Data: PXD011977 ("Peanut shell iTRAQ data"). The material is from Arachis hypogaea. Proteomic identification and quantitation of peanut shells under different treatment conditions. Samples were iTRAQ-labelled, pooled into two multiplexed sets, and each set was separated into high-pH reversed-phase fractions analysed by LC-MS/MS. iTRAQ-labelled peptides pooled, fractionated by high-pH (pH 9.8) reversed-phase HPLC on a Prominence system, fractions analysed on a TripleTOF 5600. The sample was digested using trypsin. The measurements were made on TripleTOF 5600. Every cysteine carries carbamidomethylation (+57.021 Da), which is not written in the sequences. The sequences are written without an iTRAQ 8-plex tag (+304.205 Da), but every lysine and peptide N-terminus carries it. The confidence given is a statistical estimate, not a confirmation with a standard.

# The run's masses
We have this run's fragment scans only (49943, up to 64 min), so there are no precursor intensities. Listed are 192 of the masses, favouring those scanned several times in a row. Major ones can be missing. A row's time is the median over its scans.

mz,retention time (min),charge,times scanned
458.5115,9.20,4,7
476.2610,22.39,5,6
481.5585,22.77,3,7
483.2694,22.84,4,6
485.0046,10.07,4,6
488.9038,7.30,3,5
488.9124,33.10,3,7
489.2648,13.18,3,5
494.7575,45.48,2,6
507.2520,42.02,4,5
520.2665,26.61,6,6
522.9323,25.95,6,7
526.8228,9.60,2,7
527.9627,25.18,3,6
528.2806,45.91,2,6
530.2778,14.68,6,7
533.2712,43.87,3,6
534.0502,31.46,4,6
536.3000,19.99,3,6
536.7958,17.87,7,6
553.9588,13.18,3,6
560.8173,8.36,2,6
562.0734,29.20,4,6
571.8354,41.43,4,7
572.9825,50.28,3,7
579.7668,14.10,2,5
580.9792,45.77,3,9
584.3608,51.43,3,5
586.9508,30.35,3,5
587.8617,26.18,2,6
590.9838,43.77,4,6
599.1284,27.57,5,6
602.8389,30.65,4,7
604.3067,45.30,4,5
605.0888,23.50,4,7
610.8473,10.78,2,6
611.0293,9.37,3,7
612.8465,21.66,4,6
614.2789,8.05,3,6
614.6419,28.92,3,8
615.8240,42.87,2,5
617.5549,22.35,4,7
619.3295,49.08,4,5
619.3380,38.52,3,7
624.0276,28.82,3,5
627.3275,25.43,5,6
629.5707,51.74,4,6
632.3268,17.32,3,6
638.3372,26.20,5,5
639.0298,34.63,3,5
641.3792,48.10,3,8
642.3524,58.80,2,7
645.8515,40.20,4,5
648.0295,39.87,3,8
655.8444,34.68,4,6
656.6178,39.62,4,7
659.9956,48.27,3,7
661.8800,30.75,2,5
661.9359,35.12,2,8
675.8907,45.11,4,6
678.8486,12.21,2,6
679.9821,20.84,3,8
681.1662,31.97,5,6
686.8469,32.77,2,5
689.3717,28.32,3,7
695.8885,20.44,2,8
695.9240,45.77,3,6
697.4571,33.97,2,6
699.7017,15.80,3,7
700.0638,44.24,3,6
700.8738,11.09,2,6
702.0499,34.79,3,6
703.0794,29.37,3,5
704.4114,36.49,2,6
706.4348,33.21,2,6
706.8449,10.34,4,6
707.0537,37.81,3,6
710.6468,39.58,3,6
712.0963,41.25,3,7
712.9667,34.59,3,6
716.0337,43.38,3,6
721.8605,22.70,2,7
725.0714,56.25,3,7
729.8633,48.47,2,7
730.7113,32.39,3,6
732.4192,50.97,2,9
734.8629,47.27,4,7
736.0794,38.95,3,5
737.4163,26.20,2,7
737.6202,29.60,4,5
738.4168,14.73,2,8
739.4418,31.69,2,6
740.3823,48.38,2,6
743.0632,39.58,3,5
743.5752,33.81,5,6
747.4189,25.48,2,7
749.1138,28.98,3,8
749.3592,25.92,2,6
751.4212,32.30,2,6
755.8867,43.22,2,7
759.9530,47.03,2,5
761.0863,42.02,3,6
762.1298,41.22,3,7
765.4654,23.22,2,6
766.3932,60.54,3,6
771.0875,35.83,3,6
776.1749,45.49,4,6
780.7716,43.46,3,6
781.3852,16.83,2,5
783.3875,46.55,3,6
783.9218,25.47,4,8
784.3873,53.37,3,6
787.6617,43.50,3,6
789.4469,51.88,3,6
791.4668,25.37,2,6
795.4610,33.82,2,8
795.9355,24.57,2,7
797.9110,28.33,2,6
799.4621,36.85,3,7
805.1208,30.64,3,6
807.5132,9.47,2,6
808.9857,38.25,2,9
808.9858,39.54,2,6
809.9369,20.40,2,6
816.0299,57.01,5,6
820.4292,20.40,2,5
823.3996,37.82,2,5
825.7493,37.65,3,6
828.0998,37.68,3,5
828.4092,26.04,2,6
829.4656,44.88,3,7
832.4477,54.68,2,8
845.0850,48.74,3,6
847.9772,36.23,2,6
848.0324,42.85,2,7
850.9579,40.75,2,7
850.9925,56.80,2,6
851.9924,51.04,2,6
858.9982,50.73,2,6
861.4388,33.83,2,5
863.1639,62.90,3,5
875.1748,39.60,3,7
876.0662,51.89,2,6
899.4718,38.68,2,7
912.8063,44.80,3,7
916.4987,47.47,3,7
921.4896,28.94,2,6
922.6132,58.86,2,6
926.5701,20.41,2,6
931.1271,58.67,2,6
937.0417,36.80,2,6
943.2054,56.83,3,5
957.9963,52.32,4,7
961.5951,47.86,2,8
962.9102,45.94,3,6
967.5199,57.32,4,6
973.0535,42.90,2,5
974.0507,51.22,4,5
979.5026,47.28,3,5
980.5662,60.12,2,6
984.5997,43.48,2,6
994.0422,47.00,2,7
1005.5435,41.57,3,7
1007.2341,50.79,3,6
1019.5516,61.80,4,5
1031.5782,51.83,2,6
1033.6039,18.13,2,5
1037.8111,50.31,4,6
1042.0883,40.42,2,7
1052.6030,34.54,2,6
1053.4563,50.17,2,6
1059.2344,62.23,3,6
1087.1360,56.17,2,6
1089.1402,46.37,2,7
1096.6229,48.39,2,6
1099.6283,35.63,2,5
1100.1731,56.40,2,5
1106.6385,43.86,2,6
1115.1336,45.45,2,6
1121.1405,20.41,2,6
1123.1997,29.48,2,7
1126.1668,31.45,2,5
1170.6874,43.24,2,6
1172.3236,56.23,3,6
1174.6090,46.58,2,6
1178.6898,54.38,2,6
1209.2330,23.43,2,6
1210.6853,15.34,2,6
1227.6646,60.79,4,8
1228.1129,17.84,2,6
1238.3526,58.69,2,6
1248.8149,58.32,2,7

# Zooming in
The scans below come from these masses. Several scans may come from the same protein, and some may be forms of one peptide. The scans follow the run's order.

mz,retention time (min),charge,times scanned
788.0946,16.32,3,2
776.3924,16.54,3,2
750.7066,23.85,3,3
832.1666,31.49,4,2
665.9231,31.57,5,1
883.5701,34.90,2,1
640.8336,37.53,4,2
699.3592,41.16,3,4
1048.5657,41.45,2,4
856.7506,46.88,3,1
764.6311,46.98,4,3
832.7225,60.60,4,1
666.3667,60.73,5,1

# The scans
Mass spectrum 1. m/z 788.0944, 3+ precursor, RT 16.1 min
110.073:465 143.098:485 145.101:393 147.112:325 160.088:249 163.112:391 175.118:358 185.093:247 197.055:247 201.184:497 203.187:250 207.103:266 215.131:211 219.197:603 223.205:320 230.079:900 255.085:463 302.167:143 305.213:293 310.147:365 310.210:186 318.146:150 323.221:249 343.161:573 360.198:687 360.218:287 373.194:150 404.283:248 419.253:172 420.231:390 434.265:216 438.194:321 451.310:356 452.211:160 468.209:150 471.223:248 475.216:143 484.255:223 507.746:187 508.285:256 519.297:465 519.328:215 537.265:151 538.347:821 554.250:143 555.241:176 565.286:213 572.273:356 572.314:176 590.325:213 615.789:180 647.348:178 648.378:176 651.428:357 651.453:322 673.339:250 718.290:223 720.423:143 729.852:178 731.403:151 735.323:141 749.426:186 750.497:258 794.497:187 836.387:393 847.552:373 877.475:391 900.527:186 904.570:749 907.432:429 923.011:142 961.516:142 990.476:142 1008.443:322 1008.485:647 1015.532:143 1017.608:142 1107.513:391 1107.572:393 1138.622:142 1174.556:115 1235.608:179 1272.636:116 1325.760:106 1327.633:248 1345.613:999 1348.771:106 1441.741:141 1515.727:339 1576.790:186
Sequence: VN(+0.98)AGTEHDTDLGPVISK (confidence 98%)
From: methylmalonate-semialdehyde dehydrogenase (CoA acylating) (Ahy_B03g063331, A0A444ZX37)
Interpreted peaks: 110.073: imm. H; 305.213: whole tag; 310.210: PVI internal; 404.283: b1; 451.310: y1; 538.347: y2; 565.286: b8^2; 615.789: b9^2; 651.428: y3; 729.852: b11^2; 750.497: y4; 847.552: y5; 904.570: y6; 1327.633: b10-H2O; 1345.613: b10; 1348.771: y10; 1515.727: b12

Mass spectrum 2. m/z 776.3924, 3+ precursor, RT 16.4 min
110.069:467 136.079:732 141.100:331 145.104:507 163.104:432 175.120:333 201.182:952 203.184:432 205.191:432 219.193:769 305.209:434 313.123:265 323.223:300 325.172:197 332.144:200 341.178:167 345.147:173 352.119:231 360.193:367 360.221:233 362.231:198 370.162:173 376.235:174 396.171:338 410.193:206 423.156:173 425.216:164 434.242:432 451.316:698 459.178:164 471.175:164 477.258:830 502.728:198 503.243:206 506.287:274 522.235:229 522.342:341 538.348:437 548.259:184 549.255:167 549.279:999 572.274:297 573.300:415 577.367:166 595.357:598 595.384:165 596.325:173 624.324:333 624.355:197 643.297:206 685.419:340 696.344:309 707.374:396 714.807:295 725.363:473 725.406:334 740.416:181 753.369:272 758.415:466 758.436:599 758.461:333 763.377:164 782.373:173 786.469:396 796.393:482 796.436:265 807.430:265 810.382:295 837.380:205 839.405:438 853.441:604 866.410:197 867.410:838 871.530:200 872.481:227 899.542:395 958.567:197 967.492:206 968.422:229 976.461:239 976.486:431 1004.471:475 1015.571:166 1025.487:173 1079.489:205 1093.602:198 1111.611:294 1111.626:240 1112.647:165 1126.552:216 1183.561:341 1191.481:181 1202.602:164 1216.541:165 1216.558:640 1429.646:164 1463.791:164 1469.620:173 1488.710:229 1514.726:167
Sequence: EDFGGGHPDPN(+0.98)LTYAK (confidence 95%)
From: phosphoglucomutase (alpha-D-glucose-1,6-bisphosphate-dependent) (Ahy_A05g022320, A0A444Z2W0)
Interpreted peaks: 110.069: imm. H; 136.079: imm. Y; 305.209: whole tag; 451.316: y1; 549.279: b2; 685.419: y3; 696.344: b3; 714.807: b11^2; 753.369: b4; 786.469: y4; 807.430: y13-H2O^2; 810.382: b5; 867.410: b6; 899.542: y5; 1004.471: b7; 1093.602: y7-H2O; 1111.626: y7; 1216.558: b9

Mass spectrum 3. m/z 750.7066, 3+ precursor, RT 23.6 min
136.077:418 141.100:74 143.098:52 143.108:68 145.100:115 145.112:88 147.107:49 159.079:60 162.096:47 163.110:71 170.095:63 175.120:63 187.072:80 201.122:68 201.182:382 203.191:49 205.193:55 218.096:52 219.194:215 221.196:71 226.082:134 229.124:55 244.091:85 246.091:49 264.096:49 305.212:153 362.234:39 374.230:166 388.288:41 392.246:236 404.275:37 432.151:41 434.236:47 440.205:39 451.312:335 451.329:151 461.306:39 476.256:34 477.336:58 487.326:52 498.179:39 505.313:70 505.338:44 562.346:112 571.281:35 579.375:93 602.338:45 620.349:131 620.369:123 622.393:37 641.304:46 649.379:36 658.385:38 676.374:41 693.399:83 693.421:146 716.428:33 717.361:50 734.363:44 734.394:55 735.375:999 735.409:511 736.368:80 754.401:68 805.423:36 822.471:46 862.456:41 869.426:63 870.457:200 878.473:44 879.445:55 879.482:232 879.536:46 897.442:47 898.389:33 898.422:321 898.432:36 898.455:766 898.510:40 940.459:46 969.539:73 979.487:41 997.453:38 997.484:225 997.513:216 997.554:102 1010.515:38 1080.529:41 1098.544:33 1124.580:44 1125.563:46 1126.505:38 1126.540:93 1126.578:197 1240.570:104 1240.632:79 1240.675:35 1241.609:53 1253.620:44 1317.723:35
Sequence: SLDDYVENMGENQK (confidence 99%)
From: Histidine kinase/HSP90-like ATPase domain-containing protein (Ahy_B05g076766, A0A444Z3X1)
Interpreted peaks: 136.077: imm. Y; 187.072: GE internal; 218.096: NM-CO internal; 226.082: EN-H2O internal; 244.091: EN internal; 246.091: NM internal; 305.212: whole tag; 392.246: b1; 432.151: ENMG internal; 451.312: y1; 477.336: a2; 487.326: b2-H2O; 505.338: b2; 562.346: y2-NH3; 579.375: y2; 602.338: b3-H2O; 620.349: b3; 693.421: y3; 717.361: b4-H2O; 735.375: b4; 805.423: y4-NH3; 822.471: y4; 862.456: y5-NH3; 879.482: y5; 898.455: b5; 979.487: b6-H2O; 997.513: b6; 1010.515: y6; 1124.580: y7; 1125.563: prec^2; 1126.540: b7; 1253.620: y8

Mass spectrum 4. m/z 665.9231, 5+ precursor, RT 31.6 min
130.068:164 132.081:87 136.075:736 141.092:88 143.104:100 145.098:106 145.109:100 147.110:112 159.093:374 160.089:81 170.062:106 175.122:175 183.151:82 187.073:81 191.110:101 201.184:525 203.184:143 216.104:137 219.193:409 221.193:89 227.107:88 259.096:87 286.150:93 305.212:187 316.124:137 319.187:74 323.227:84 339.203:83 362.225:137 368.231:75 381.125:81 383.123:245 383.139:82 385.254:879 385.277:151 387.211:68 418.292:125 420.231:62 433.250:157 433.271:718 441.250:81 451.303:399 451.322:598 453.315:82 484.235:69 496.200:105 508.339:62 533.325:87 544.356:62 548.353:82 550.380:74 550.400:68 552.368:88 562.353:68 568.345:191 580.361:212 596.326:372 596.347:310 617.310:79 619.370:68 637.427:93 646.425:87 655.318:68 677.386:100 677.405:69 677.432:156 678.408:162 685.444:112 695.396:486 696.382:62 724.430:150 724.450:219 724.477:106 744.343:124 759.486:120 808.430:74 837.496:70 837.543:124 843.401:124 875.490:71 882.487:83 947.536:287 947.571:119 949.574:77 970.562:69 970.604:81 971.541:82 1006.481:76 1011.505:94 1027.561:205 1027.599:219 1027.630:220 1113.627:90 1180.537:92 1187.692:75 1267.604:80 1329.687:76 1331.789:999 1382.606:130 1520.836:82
Sequence: QYVWEADADSSSYVIREETDPEK (confidence 90%)
From: Histidine kinase/HSP90-like ATPase domain-containing protein (Ahy_B05g076766, A0A444Z3X1)
Interpreted peaks: 136.075: imm. Y; 159.093: imm. W; 305.212: whole tag; 339.203: y3^2; 433.271: b1; 451.322: y1; 562.353: y2-H2O; 568.345: a2; 580.361: y2; 596.326: b2; 677.386: b3-H2O; 677.405: y3; 695.396: b3; 875.490: y5-H2O; 1267.604: b8
Likely co-fragmented peptide: GPIIFDPIR (2+), giving 385.254: y3; 685.444: b4; 947.536: b6; 970.562: y8

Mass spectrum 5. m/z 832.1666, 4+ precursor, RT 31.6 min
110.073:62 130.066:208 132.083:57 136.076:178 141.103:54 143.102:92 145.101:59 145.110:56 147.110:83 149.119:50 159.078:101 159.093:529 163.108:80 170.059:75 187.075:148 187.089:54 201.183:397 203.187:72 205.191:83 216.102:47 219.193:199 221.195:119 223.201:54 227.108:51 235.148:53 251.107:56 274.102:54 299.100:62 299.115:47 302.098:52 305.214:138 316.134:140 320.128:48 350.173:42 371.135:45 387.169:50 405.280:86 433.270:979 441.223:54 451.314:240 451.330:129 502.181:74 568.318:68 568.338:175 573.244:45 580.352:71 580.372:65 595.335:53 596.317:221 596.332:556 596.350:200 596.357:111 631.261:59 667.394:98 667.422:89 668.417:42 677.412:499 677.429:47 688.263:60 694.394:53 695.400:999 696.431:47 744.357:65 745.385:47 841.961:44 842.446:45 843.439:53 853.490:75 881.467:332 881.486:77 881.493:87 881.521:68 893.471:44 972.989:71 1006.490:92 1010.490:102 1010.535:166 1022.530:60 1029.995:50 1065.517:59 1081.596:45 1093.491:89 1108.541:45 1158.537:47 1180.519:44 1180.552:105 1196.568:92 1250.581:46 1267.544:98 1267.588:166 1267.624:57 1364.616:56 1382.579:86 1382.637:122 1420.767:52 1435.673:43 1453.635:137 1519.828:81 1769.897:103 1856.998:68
The same neutral mass as scan 4, at another charge and at about the same time. The peaks in common include scan 4's b1, b2, b3, b8, y1, y2 and y3.
Sequence: QYVWEADADSSSYVIREETDPEK (confidence 99%)
From: Histidine kinase/HSP90-like ATPase domain-containing protein (Ahy_B05g076766, A0A444Z3X1)
Interpreted peaks: 136.076: imm. Y; 159.093: imm. W; 274.102: ADS internal; 302.098: DAD internal; 305.214: whole tag; 405.280: a1; 433.270: b1; 451.314: y1; 568.338: a2; 580.352: y2; 596.332: b2; 677.412: y3; 695.400: b3; 841.961: y11^2; 853.490: a4; 881.486: b4; 893.471: y5; 1010.535: b5; 1022.530: y6; 1029.995: y15^2; 1065.517: y16^2; 1196.568: b7; 1250.581: b8-NH3; 1267.588: b19^2; 1267.624: b8; 1364.616: b9-H2O; 1382.637: b9; 1420.767: y9; 1519.828: y10; 1769.897: y12

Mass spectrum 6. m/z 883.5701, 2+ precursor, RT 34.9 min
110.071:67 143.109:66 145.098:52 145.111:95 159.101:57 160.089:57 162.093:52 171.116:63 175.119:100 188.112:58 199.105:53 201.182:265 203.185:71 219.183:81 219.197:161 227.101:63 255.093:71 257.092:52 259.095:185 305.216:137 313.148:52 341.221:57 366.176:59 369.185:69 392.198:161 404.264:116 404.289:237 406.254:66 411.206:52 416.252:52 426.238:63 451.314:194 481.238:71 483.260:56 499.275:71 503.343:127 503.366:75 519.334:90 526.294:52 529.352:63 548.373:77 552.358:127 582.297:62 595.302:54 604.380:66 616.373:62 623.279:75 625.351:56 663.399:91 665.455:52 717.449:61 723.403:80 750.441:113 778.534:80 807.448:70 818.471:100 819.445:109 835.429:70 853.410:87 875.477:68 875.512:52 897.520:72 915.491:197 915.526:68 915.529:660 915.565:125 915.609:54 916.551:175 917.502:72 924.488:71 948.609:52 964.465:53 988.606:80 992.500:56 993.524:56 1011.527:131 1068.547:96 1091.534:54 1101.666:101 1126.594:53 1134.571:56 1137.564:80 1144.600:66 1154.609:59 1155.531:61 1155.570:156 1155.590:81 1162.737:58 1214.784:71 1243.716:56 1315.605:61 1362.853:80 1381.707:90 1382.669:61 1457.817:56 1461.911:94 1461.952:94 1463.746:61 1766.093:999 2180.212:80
Sequence: VVTVDGILLTK (confidence 90%)
From: Structural maintenance of chromosomes protein (Ahy_B02g058606, A0A445AEY8)
Interpreted peaks: 451.314: y1; 503.343: b2; 552.358: y2; 665.455: y3; 778.534: y4; 875.512: b6; 988.606: b7; 1101.666: b8; 1162.737: y8; 1214.784: b9; 1362.853: y10

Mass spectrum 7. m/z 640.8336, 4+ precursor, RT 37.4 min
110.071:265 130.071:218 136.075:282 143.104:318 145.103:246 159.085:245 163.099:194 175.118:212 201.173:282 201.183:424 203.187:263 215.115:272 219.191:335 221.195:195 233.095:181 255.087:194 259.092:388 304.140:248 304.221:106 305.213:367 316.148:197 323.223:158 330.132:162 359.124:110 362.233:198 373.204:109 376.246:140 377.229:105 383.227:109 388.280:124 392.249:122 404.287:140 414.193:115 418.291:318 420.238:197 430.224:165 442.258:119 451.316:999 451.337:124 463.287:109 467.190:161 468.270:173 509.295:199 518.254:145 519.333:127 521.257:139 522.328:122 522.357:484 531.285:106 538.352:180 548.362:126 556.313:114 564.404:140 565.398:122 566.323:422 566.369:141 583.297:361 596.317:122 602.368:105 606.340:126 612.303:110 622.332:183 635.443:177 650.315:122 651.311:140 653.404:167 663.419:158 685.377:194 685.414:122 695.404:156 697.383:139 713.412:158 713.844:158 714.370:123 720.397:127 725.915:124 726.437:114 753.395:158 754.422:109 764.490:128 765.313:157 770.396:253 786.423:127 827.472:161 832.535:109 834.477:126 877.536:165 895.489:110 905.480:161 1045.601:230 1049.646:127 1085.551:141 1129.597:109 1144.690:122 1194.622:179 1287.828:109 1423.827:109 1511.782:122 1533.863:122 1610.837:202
Sequence: YDIGAGFGHFGIAVDDVAK (confidence 99%)
From: lactoylglutathione lyase (Ahy_A03g014445, A0A445DY22)
Interpreted peaks: 110.071: imm. H; 136.075: imm. Y; 305.213: whole tag; 451.316: y1; 468.270: b1; 522.357: y2; 583.297: b2; 622.332: y16^3; 713.844: b11^2; 753.395: b4; 770.396: b12^2; 895.489: y15-H2O^2; 1085.551: b8; 1610.837: b13

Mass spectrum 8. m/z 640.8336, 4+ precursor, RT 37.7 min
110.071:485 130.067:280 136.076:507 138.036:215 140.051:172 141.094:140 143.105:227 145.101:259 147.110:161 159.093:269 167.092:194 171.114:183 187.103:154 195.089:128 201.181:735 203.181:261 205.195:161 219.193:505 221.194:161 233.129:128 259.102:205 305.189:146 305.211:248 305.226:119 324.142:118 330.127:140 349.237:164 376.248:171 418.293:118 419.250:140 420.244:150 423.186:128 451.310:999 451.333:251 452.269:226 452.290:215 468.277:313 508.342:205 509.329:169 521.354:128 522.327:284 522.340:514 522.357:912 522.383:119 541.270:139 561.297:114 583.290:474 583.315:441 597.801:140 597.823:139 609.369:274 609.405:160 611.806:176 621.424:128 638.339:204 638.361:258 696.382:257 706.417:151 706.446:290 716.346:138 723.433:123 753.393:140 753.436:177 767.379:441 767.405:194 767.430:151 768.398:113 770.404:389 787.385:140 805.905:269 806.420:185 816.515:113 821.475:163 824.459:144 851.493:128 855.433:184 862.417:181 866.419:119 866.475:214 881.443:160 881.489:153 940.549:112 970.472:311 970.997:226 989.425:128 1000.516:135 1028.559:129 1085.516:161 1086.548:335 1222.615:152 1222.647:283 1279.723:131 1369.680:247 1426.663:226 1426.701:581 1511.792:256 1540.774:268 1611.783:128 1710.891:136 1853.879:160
Same precursor as scan 7 and at about the same time. Recurring here: scan 7's b1, b12^2, y1 and y2.
Sequence: YDIGAGFGHFGIAVDDVAK (confidence 99%)
From: lactoylglutathione lyase (Ahy_A03g014445, A0A445DY22)
Interpreted peaks: 110.071: imm. H; 136.076: imm. Y; 305.211: whole tag; 330.127: VDD internal; 451.310: y1; 468.277: b1; 522.357: y2; 583.315: b2; 611.806: b9^2; 621.424: y3; 696.382: b3; 770.404: b12^2; 805.905: b13^2; 806.420: b5-H2O; 824.459: b5; 851.493: y5; 970.472: b16^2; 1222.615: b9; 1369.680: b10; 1426.701: b11

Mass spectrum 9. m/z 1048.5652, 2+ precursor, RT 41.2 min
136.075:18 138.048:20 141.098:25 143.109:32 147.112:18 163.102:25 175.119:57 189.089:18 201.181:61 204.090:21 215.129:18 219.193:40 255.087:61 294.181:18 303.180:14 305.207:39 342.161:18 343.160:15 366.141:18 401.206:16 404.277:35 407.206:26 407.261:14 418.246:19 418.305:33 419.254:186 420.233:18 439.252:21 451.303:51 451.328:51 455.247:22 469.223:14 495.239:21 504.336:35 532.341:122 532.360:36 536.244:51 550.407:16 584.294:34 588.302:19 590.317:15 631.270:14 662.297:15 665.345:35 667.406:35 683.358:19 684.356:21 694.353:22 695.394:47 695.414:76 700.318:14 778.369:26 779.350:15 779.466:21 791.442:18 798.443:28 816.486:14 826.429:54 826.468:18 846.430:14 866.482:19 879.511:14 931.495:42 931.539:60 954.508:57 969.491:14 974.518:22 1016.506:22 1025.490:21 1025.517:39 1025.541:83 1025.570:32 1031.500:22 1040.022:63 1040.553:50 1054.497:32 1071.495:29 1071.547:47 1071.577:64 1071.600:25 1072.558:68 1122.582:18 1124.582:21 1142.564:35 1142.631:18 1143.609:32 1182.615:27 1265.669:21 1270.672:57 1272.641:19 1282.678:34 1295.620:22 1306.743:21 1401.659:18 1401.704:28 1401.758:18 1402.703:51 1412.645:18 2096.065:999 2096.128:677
Sequence: NLYMQAPPVLEEMTR (confidence 99%)
From: NEDD8-activating enzyme E1 catalytic subunit (Ahy_B04g069408, A0A444ZCH9)
Interpreted peaks: 136.075: imm. Y; 175.119: y1; 294.181: PPV internal; 407.206: y3; 407.261: PPVL internal; 419.254: b1; 439.252: PVLE internal; 504.336: a2; 532.341: b2; 536.244: y4; 665.345: PPVLEE internal; 667.406: a3; 695.394: b3; 778.369: y6; 798.443: a4; 826.429: b4; 954.508: b5; 1025.541: b6; 1040.022: prec-NH3^2; 1071.547: y9; 1122.582: b7; 1124.582: y10-H2O; 1401.704: y12; 2096.065: prec

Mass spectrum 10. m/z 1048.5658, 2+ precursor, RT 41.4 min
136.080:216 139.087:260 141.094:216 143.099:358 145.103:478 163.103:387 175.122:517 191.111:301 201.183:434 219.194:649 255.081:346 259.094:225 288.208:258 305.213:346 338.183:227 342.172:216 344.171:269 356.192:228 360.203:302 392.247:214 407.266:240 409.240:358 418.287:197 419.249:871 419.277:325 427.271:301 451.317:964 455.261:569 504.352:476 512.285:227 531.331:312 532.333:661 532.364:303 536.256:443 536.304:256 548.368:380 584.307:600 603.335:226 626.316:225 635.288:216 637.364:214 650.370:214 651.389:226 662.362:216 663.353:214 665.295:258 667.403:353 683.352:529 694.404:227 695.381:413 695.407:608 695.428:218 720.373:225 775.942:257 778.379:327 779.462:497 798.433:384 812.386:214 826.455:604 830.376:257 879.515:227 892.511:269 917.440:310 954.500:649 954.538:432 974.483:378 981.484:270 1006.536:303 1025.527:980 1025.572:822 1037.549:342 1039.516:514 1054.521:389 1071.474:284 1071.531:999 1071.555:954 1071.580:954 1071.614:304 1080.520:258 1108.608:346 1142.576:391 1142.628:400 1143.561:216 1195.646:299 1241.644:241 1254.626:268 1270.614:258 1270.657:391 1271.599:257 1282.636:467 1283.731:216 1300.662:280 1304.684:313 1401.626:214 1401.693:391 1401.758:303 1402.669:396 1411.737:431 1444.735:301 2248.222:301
The same precursor as scan 9 and at about the same time. Recurring here: that scan's b3, b5, b6, y1, y4, y6, y9 and y12.
Sequence: NLYMQAPPVLEEMTR (confidence 99%)
From: NEDD8-activating enzyme E1 catalytic subunit (Ahy_B04g069408, A0A444ZCH9)
Interpreted peaks: 175.122: y1; 305.213: whole tag; 407.266: PPVL internal; 419.249: b1; 504.352: a2; 532.333: b2; 536.256: y4; 665.295: y5; 667.403: a3; 695.407: b3; 778.379: y6; 826.455: b4; 954.500: b5; 974.483: y8; 1025.527: b6; 1054.521: y9-NH3; 1071.555: y9; 1142.576: y10; 1270.657: y11; 1401.693: y12

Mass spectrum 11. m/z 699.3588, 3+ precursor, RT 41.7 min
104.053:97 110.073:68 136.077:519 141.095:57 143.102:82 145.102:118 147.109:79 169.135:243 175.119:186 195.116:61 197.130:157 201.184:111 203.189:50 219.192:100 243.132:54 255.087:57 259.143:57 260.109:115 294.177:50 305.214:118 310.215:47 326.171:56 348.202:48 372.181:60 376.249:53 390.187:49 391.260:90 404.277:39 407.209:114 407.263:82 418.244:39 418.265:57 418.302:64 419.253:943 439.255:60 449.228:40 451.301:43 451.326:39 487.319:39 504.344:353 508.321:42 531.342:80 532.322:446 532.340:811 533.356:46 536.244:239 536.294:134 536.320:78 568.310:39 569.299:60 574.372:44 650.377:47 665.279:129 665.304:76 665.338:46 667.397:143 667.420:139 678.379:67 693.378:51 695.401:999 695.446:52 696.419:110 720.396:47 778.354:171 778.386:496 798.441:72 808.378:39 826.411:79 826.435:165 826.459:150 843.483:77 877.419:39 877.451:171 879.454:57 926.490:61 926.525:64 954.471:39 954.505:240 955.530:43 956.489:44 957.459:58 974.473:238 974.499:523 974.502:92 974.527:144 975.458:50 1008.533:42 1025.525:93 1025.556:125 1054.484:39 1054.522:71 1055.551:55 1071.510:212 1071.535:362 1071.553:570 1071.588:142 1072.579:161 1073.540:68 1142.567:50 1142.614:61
The same neutral mass as scan 9, in a different charge state. Recurring here: scan 9's b4, b5, b6, y1, y3, y4, y6 and y9.
Sequence: NLYMQAPPVLEEMTR (confidence 99%)
From: NEDD8-activating enzyme E1 catalytic subunit (Ahy_B04g069408, A0A444ZCH9)
Interpreted peaks: 104.053: imm. M; 136.077: imm. Y; 169.135: PV-CO internal; 175.119: y1; 197.130: PV internal; 243.132: LE internal; 259.143: y2-NH3; 305.214: whole tag; 310.215: PVL internal; 390.187: y3-NH3; 391.260: a1; 407.209: y3; 407.263: PPVL internal; 419.253: b1; 439.255: PVLE internal; 504.344: a2; 532.340: b2; 536.244: y4; 665.304: y5; 667.397: a3; 678.379: b3-NH3; 695.401: b3; 778.386: y6; 826.435: b4; 877.451: y7; 954.505: b5; 956.489: y8-H2O; 957.459: y8-NH3; 974.499: y8; 1025.525: b6; 1054.522: y9-NH3; 1071.553: y9; 1142.567: y10

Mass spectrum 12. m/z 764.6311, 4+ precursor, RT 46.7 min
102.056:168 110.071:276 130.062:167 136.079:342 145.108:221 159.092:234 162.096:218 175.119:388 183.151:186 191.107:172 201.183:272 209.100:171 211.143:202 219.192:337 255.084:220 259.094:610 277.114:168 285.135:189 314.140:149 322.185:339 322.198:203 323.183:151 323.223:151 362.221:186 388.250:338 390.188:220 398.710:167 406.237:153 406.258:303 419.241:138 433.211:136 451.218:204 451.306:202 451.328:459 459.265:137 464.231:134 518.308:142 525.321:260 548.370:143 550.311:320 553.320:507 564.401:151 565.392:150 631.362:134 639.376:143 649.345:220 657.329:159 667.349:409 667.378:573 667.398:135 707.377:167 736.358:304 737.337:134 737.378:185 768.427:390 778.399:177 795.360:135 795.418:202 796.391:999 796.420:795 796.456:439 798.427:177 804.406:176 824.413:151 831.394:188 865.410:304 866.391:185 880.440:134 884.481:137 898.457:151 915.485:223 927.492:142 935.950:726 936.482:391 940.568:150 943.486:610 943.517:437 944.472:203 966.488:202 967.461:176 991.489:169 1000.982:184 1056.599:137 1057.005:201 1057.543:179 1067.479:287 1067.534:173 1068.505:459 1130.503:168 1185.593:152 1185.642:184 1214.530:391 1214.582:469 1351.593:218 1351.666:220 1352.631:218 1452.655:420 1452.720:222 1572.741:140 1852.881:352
Sequence: TFNEFLEPLAHTHFTTEGEVEFR (confidence 99%)
From: Histidine kinase/HSP90-like ATPase domain-containing protein (Ahy_B05g076766, A0A444Z3X1)
Interpreted peaks: 110.071: imm. H; 175.119: y1; 322.185: y2; 406.258: b1; 419.241: PLAH internal; 433.211: y7^2; 451.218: y11^3; 525.321: a2; 553.320: b2; 639.376: a3; 649.345: b3-H2O; 667.378: b3; 736.358: y6; 778.399: b4-H2O; 795.360: y13^2; 796.420: b4; 865.410: y7; 915.485: a5; 935.950: y16^2; 943.486: b5; 991.489: y17-H2O^2; 1057.005: y18^2; 1067.479: y9; 1185.593: b7; 1214.582: y10; 1351.593: y11; 1452.655: y12; 1852.881: y16-H2O

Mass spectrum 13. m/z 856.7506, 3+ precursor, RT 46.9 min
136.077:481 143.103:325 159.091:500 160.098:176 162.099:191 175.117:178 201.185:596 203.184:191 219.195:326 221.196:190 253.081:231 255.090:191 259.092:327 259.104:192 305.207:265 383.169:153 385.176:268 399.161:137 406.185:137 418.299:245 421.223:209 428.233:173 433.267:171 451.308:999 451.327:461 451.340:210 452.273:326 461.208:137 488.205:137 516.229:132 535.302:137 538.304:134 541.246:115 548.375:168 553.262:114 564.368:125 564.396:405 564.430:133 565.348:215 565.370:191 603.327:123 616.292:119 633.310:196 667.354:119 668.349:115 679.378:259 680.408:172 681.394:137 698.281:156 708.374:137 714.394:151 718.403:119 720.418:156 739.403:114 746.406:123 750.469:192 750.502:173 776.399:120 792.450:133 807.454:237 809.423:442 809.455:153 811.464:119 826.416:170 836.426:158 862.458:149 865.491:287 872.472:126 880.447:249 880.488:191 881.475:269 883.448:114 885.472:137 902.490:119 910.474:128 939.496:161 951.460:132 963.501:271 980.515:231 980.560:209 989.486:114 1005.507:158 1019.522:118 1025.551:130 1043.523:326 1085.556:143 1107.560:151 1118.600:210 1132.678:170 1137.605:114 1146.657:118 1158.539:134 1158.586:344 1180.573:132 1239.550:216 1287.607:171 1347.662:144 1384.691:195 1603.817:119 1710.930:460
Sequence: FLDEAYDEDDADDWLK (confidence 99%)
From: BSD domain-containing protein (Ahy_B05g079718, A0A444ZAP3)
Interpreted peaks: 136.077: imm. Y; 159.091: imm. W; 305.207: whole tag; 451.308: y1; 452.273: b1; 564.396: y2; 565.370: b2; 750.469: y3; 809.423: b4; 862.458: b5-H2O; 865.491: y4; 880.488: b5; 963.501: y5-NH3; 980.515: y5; 1043.523: b6; 1158.539: b7; 1287.607: b8

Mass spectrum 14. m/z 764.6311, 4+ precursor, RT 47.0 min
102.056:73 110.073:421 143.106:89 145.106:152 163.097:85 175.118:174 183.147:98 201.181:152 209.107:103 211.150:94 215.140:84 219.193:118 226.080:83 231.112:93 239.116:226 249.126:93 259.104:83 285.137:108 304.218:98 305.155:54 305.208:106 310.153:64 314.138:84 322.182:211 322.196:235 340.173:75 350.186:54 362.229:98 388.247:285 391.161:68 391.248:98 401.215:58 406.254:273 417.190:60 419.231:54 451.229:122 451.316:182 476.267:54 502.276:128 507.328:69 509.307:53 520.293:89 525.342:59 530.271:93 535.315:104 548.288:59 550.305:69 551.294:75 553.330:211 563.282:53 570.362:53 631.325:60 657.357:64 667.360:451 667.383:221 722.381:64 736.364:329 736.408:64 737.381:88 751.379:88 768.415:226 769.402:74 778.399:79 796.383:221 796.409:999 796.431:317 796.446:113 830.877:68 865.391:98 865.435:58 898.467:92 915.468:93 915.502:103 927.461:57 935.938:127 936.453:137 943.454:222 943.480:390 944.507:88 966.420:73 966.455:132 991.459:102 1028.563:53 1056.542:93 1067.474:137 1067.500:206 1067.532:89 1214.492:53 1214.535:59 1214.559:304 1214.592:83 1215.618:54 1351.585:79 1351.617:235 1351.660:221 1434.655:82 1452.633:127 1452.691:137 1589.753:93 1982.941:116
The same precursor as scan 12 and at about the same time. The peaks in common include that scan's b5, y1, y2, y6, y7, y9, y10 and y11.
Sequence: TFNEFLEPLAHTHFTTEGEVEFR (confidence 99%)
From: Histidine kinase/HSP90-like ATPase domain-containing protein (Ahy_B05g076766, A0A444Z3X1)
Interpreted peaks: 102.056: imm. E; 110.073: imm. H; 175.118: y1; 305.155: y2-NH3; 310.153: AHT internal; 322.182: y2; 340.173: y5^2; 391.161: FNE internal; 406.254: b1; 451.229: y3; 525.342: a2; 535.315: b2-H2O; 550.305: y4; 553.330: b2; 667.360: b3; 736.364: y6; 768.415: a4; 778.399: b4-H2O; 796.409: b4; 830.877: y14^2; 865.391: y7; 927.461: y16-NH3^2; 943.480: b5; 966.455: y8; 991.459: y17-H2O^2; 1067.500: y9; 1214.559: y10; 1351.617: y11; 1434.655: y12-H2O; 1452.691: y12; 1589.753: y13; 1982.941: y17-NH3

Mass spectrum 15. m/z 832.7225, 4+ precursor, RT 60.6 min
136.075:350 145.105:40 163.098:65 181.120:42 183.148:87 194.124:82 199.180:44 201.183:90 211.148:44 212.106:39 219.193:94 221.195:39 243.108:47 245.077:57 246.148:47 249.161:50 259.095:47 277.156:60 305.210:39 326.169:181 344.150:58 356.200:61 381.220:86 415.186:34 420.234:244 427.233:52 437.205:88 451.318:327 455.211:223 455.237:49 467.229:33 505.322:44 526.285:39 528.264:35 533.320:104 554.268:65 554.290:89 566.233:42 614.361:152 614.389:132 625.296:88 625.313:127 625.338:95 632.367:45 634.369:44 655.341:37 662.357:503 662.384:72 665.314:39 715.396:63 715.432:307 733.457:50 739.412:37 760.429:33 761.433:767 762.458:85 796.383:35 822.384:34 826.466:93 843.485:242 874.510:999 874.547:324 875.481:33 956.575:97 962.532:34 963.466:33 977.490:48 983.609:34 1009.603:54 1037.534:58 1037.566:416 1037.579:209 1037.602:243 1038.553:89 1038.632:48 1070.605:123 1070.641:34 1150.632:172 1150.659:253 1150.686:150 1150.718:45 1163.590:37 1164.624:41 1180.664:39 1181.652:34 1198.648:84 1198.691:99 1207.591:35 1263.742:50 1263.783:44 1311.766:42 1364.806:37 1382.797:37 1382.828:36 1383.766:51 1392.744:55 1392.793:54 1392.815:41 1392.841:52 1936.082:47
Sequence: DIEVLYLIEPIDEVAIQNLQTYK (confidence 99%)
From: Histidine kinase/HSP90-like ATPase domain-containing protein (Ahy_B05g076766, A0A444Z3X1)
Interpreted peaks: 136.075: imm. Y; 243.108: QN internal; 245.077: DE internal; 249.161: LY-CO internal; 277.156: LY internal; 305.210: whole tag; 326.169: PID internal; 420.234: b1; 451.318: y1; 455.211: EPID internal; 505.322: a2; 533.320: b2; 614.389: y2; 625.313: PIDEVA internal; 634.369: a3; 662.357: b3; 715.432: y3; 761.433: b4; 826.466: y4-NH3; 843.485: y4; 874.510: b5; 956.575: y5; 1037.579: b6; 1070.605: y6; 1150.659: b7; 1180.664: y7-H2O; 1181.652: y7-NH3; 1198.691: y7; 1263.742: b8; 1311.766: y8; 1364.806: y9-H2O; 1382.797: y9; 1392.793: b9; 1936.082: y14

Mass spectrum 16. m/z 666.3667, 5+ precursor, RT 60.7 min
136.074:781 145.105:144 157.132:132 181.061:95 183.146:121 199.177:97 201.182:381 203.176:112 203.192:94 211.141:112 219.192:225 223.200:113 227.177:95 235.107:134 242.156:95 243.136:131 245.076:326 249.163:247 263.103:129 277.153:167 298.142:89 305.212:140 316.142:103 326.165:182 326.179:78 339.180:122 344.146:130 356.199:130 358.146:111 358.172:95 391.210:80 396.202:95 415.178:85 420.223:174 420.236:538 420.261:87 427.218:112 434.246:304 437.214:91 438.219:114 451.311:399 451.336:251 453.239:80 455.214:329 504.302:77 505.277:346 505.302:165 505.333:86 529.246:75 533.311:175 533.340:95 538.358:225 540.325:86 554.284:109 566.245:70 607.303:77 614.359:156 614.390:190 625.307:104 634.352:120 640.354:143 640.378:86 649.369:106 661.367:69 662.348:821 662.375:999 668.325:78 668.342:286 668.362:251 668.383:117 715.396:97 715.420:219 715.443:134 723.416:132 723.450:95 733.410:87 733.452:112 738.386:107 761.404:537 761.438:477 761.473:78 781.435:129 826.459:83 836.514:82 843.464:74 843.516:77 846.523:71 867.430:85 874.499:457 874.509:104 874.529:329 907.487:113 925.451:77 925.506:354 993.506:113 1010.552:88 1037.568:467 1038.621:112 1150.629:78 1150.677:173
Same neutral mass as scan 15, at another charge and at about the same time. The peaks in common include scan 15's b2, b4, b5, b6, b7, y1, y2 and y3.
Sequence: DIEVLYLIEPIDEVAIQNLQTYK (confidence 90%)
From: Histidine kinase/HSP90-like ATPase domain-containing protein (Ahy_B05g076766, A0A444Z3X1)
Interpreted peaks: 136.074: imm. Y; 305.212: whole tag; 326.165: PID internal; 415.178: DEVA internal; 420.236: b1; 451.311: y1; 505.333: a2; 533.311: b2; 614.390: y2; 662.375: b3; 715.420: y3; 761.438: b4; 826.459: y4-NH3; 843.464: y4; 874.509: b5; 1037.568: b6; 1150.677: b7

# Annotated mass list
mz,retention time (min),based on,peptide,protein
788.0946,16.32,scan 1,VN(+0.98)AGTEHDTDLGPVISK,methylmalonate-semialdehyde dehydrogenase (CoA acylating) (A0A444ZX37)
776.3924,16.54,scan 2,EDFGGGHPDPN(+0.98)LTYAK,"phosphoglucomutase (alpha-D-glucose-1,6-bisphosphate-dependent) (A0A444Z2W0)"
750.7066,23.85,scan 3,SLDDYVENMGENQK,Histidine kinase/HSP90-like ATPase domain-containing protein (A0A444Z3X1)
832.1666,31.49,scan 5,QYVWEADADSSSYVIREETDPEK,Histidine kinase/HSP90-like ATPase domain-containing protein (A0A444Z3X1)
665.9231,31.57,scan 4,QYVWEADADSSSYVIREETDPEK,Histidine kinase/HSP90-like ATPase domain-containing protein (A0A444Z3X1)
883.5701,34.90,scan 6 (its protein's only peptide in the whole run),VVTVDGILLTK,Structural maintenance of chromosomes protein (A0A445AEY8) (rests on one peptide)
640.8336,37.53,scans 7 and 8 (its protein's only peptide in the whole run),YDIGAGFGHFGIAVDDVAK,lactoylglutathione lyase (A0A445DY22) (rests on one peptide)
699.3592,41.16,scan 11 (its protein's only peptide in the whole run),NLYMQAPPVLEEMTR,NEDD8-activating enzyme E1 catalytic subunit (A0A444ZCH9) (rests on one peptide)
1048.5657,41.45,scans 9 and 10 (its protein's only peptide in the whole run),NLYMQAPPVLEEMTR,NEDD8-activating enzyme E1 catalytic subunit (A0A444ZCH9) (rests on one peptide)
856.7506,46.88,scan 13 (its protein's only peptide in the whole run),FLDEAYDEDDADDWLK,BSD domain-containing protein (A0A444ZAP3) (rests on one peptide)
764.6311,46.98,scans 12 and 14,TFNEFLEPLAHTHFTTEGEVEFR,Histidine kinase/HSP90-like ATPase domain-containing protein (A0A444Z3X1)
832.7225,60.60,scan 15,DIEVLYLIEPIDEVAIQNLQTYK,Histidine kinase/HSP90-like ATPase domain-containing protein (A0A444Z3X1)
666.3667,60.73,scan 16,DIEVLYLIEPIDEVAIQNLQTYK,Histidine kinase/HSP90-like ATPase domain-containing protein (A0A444Z3X1)

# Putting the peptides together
- Scans 3, 4, 5, 12, 14, 15 and 16: 4 peptides of Histidine kinase/HSP90-like ATPase domain-containing protein (Ahy_B05g076766, A0A444Z3X1). These scans cover residues 232-254, 368-390, 532-545 and 571-593 of its 800 residues.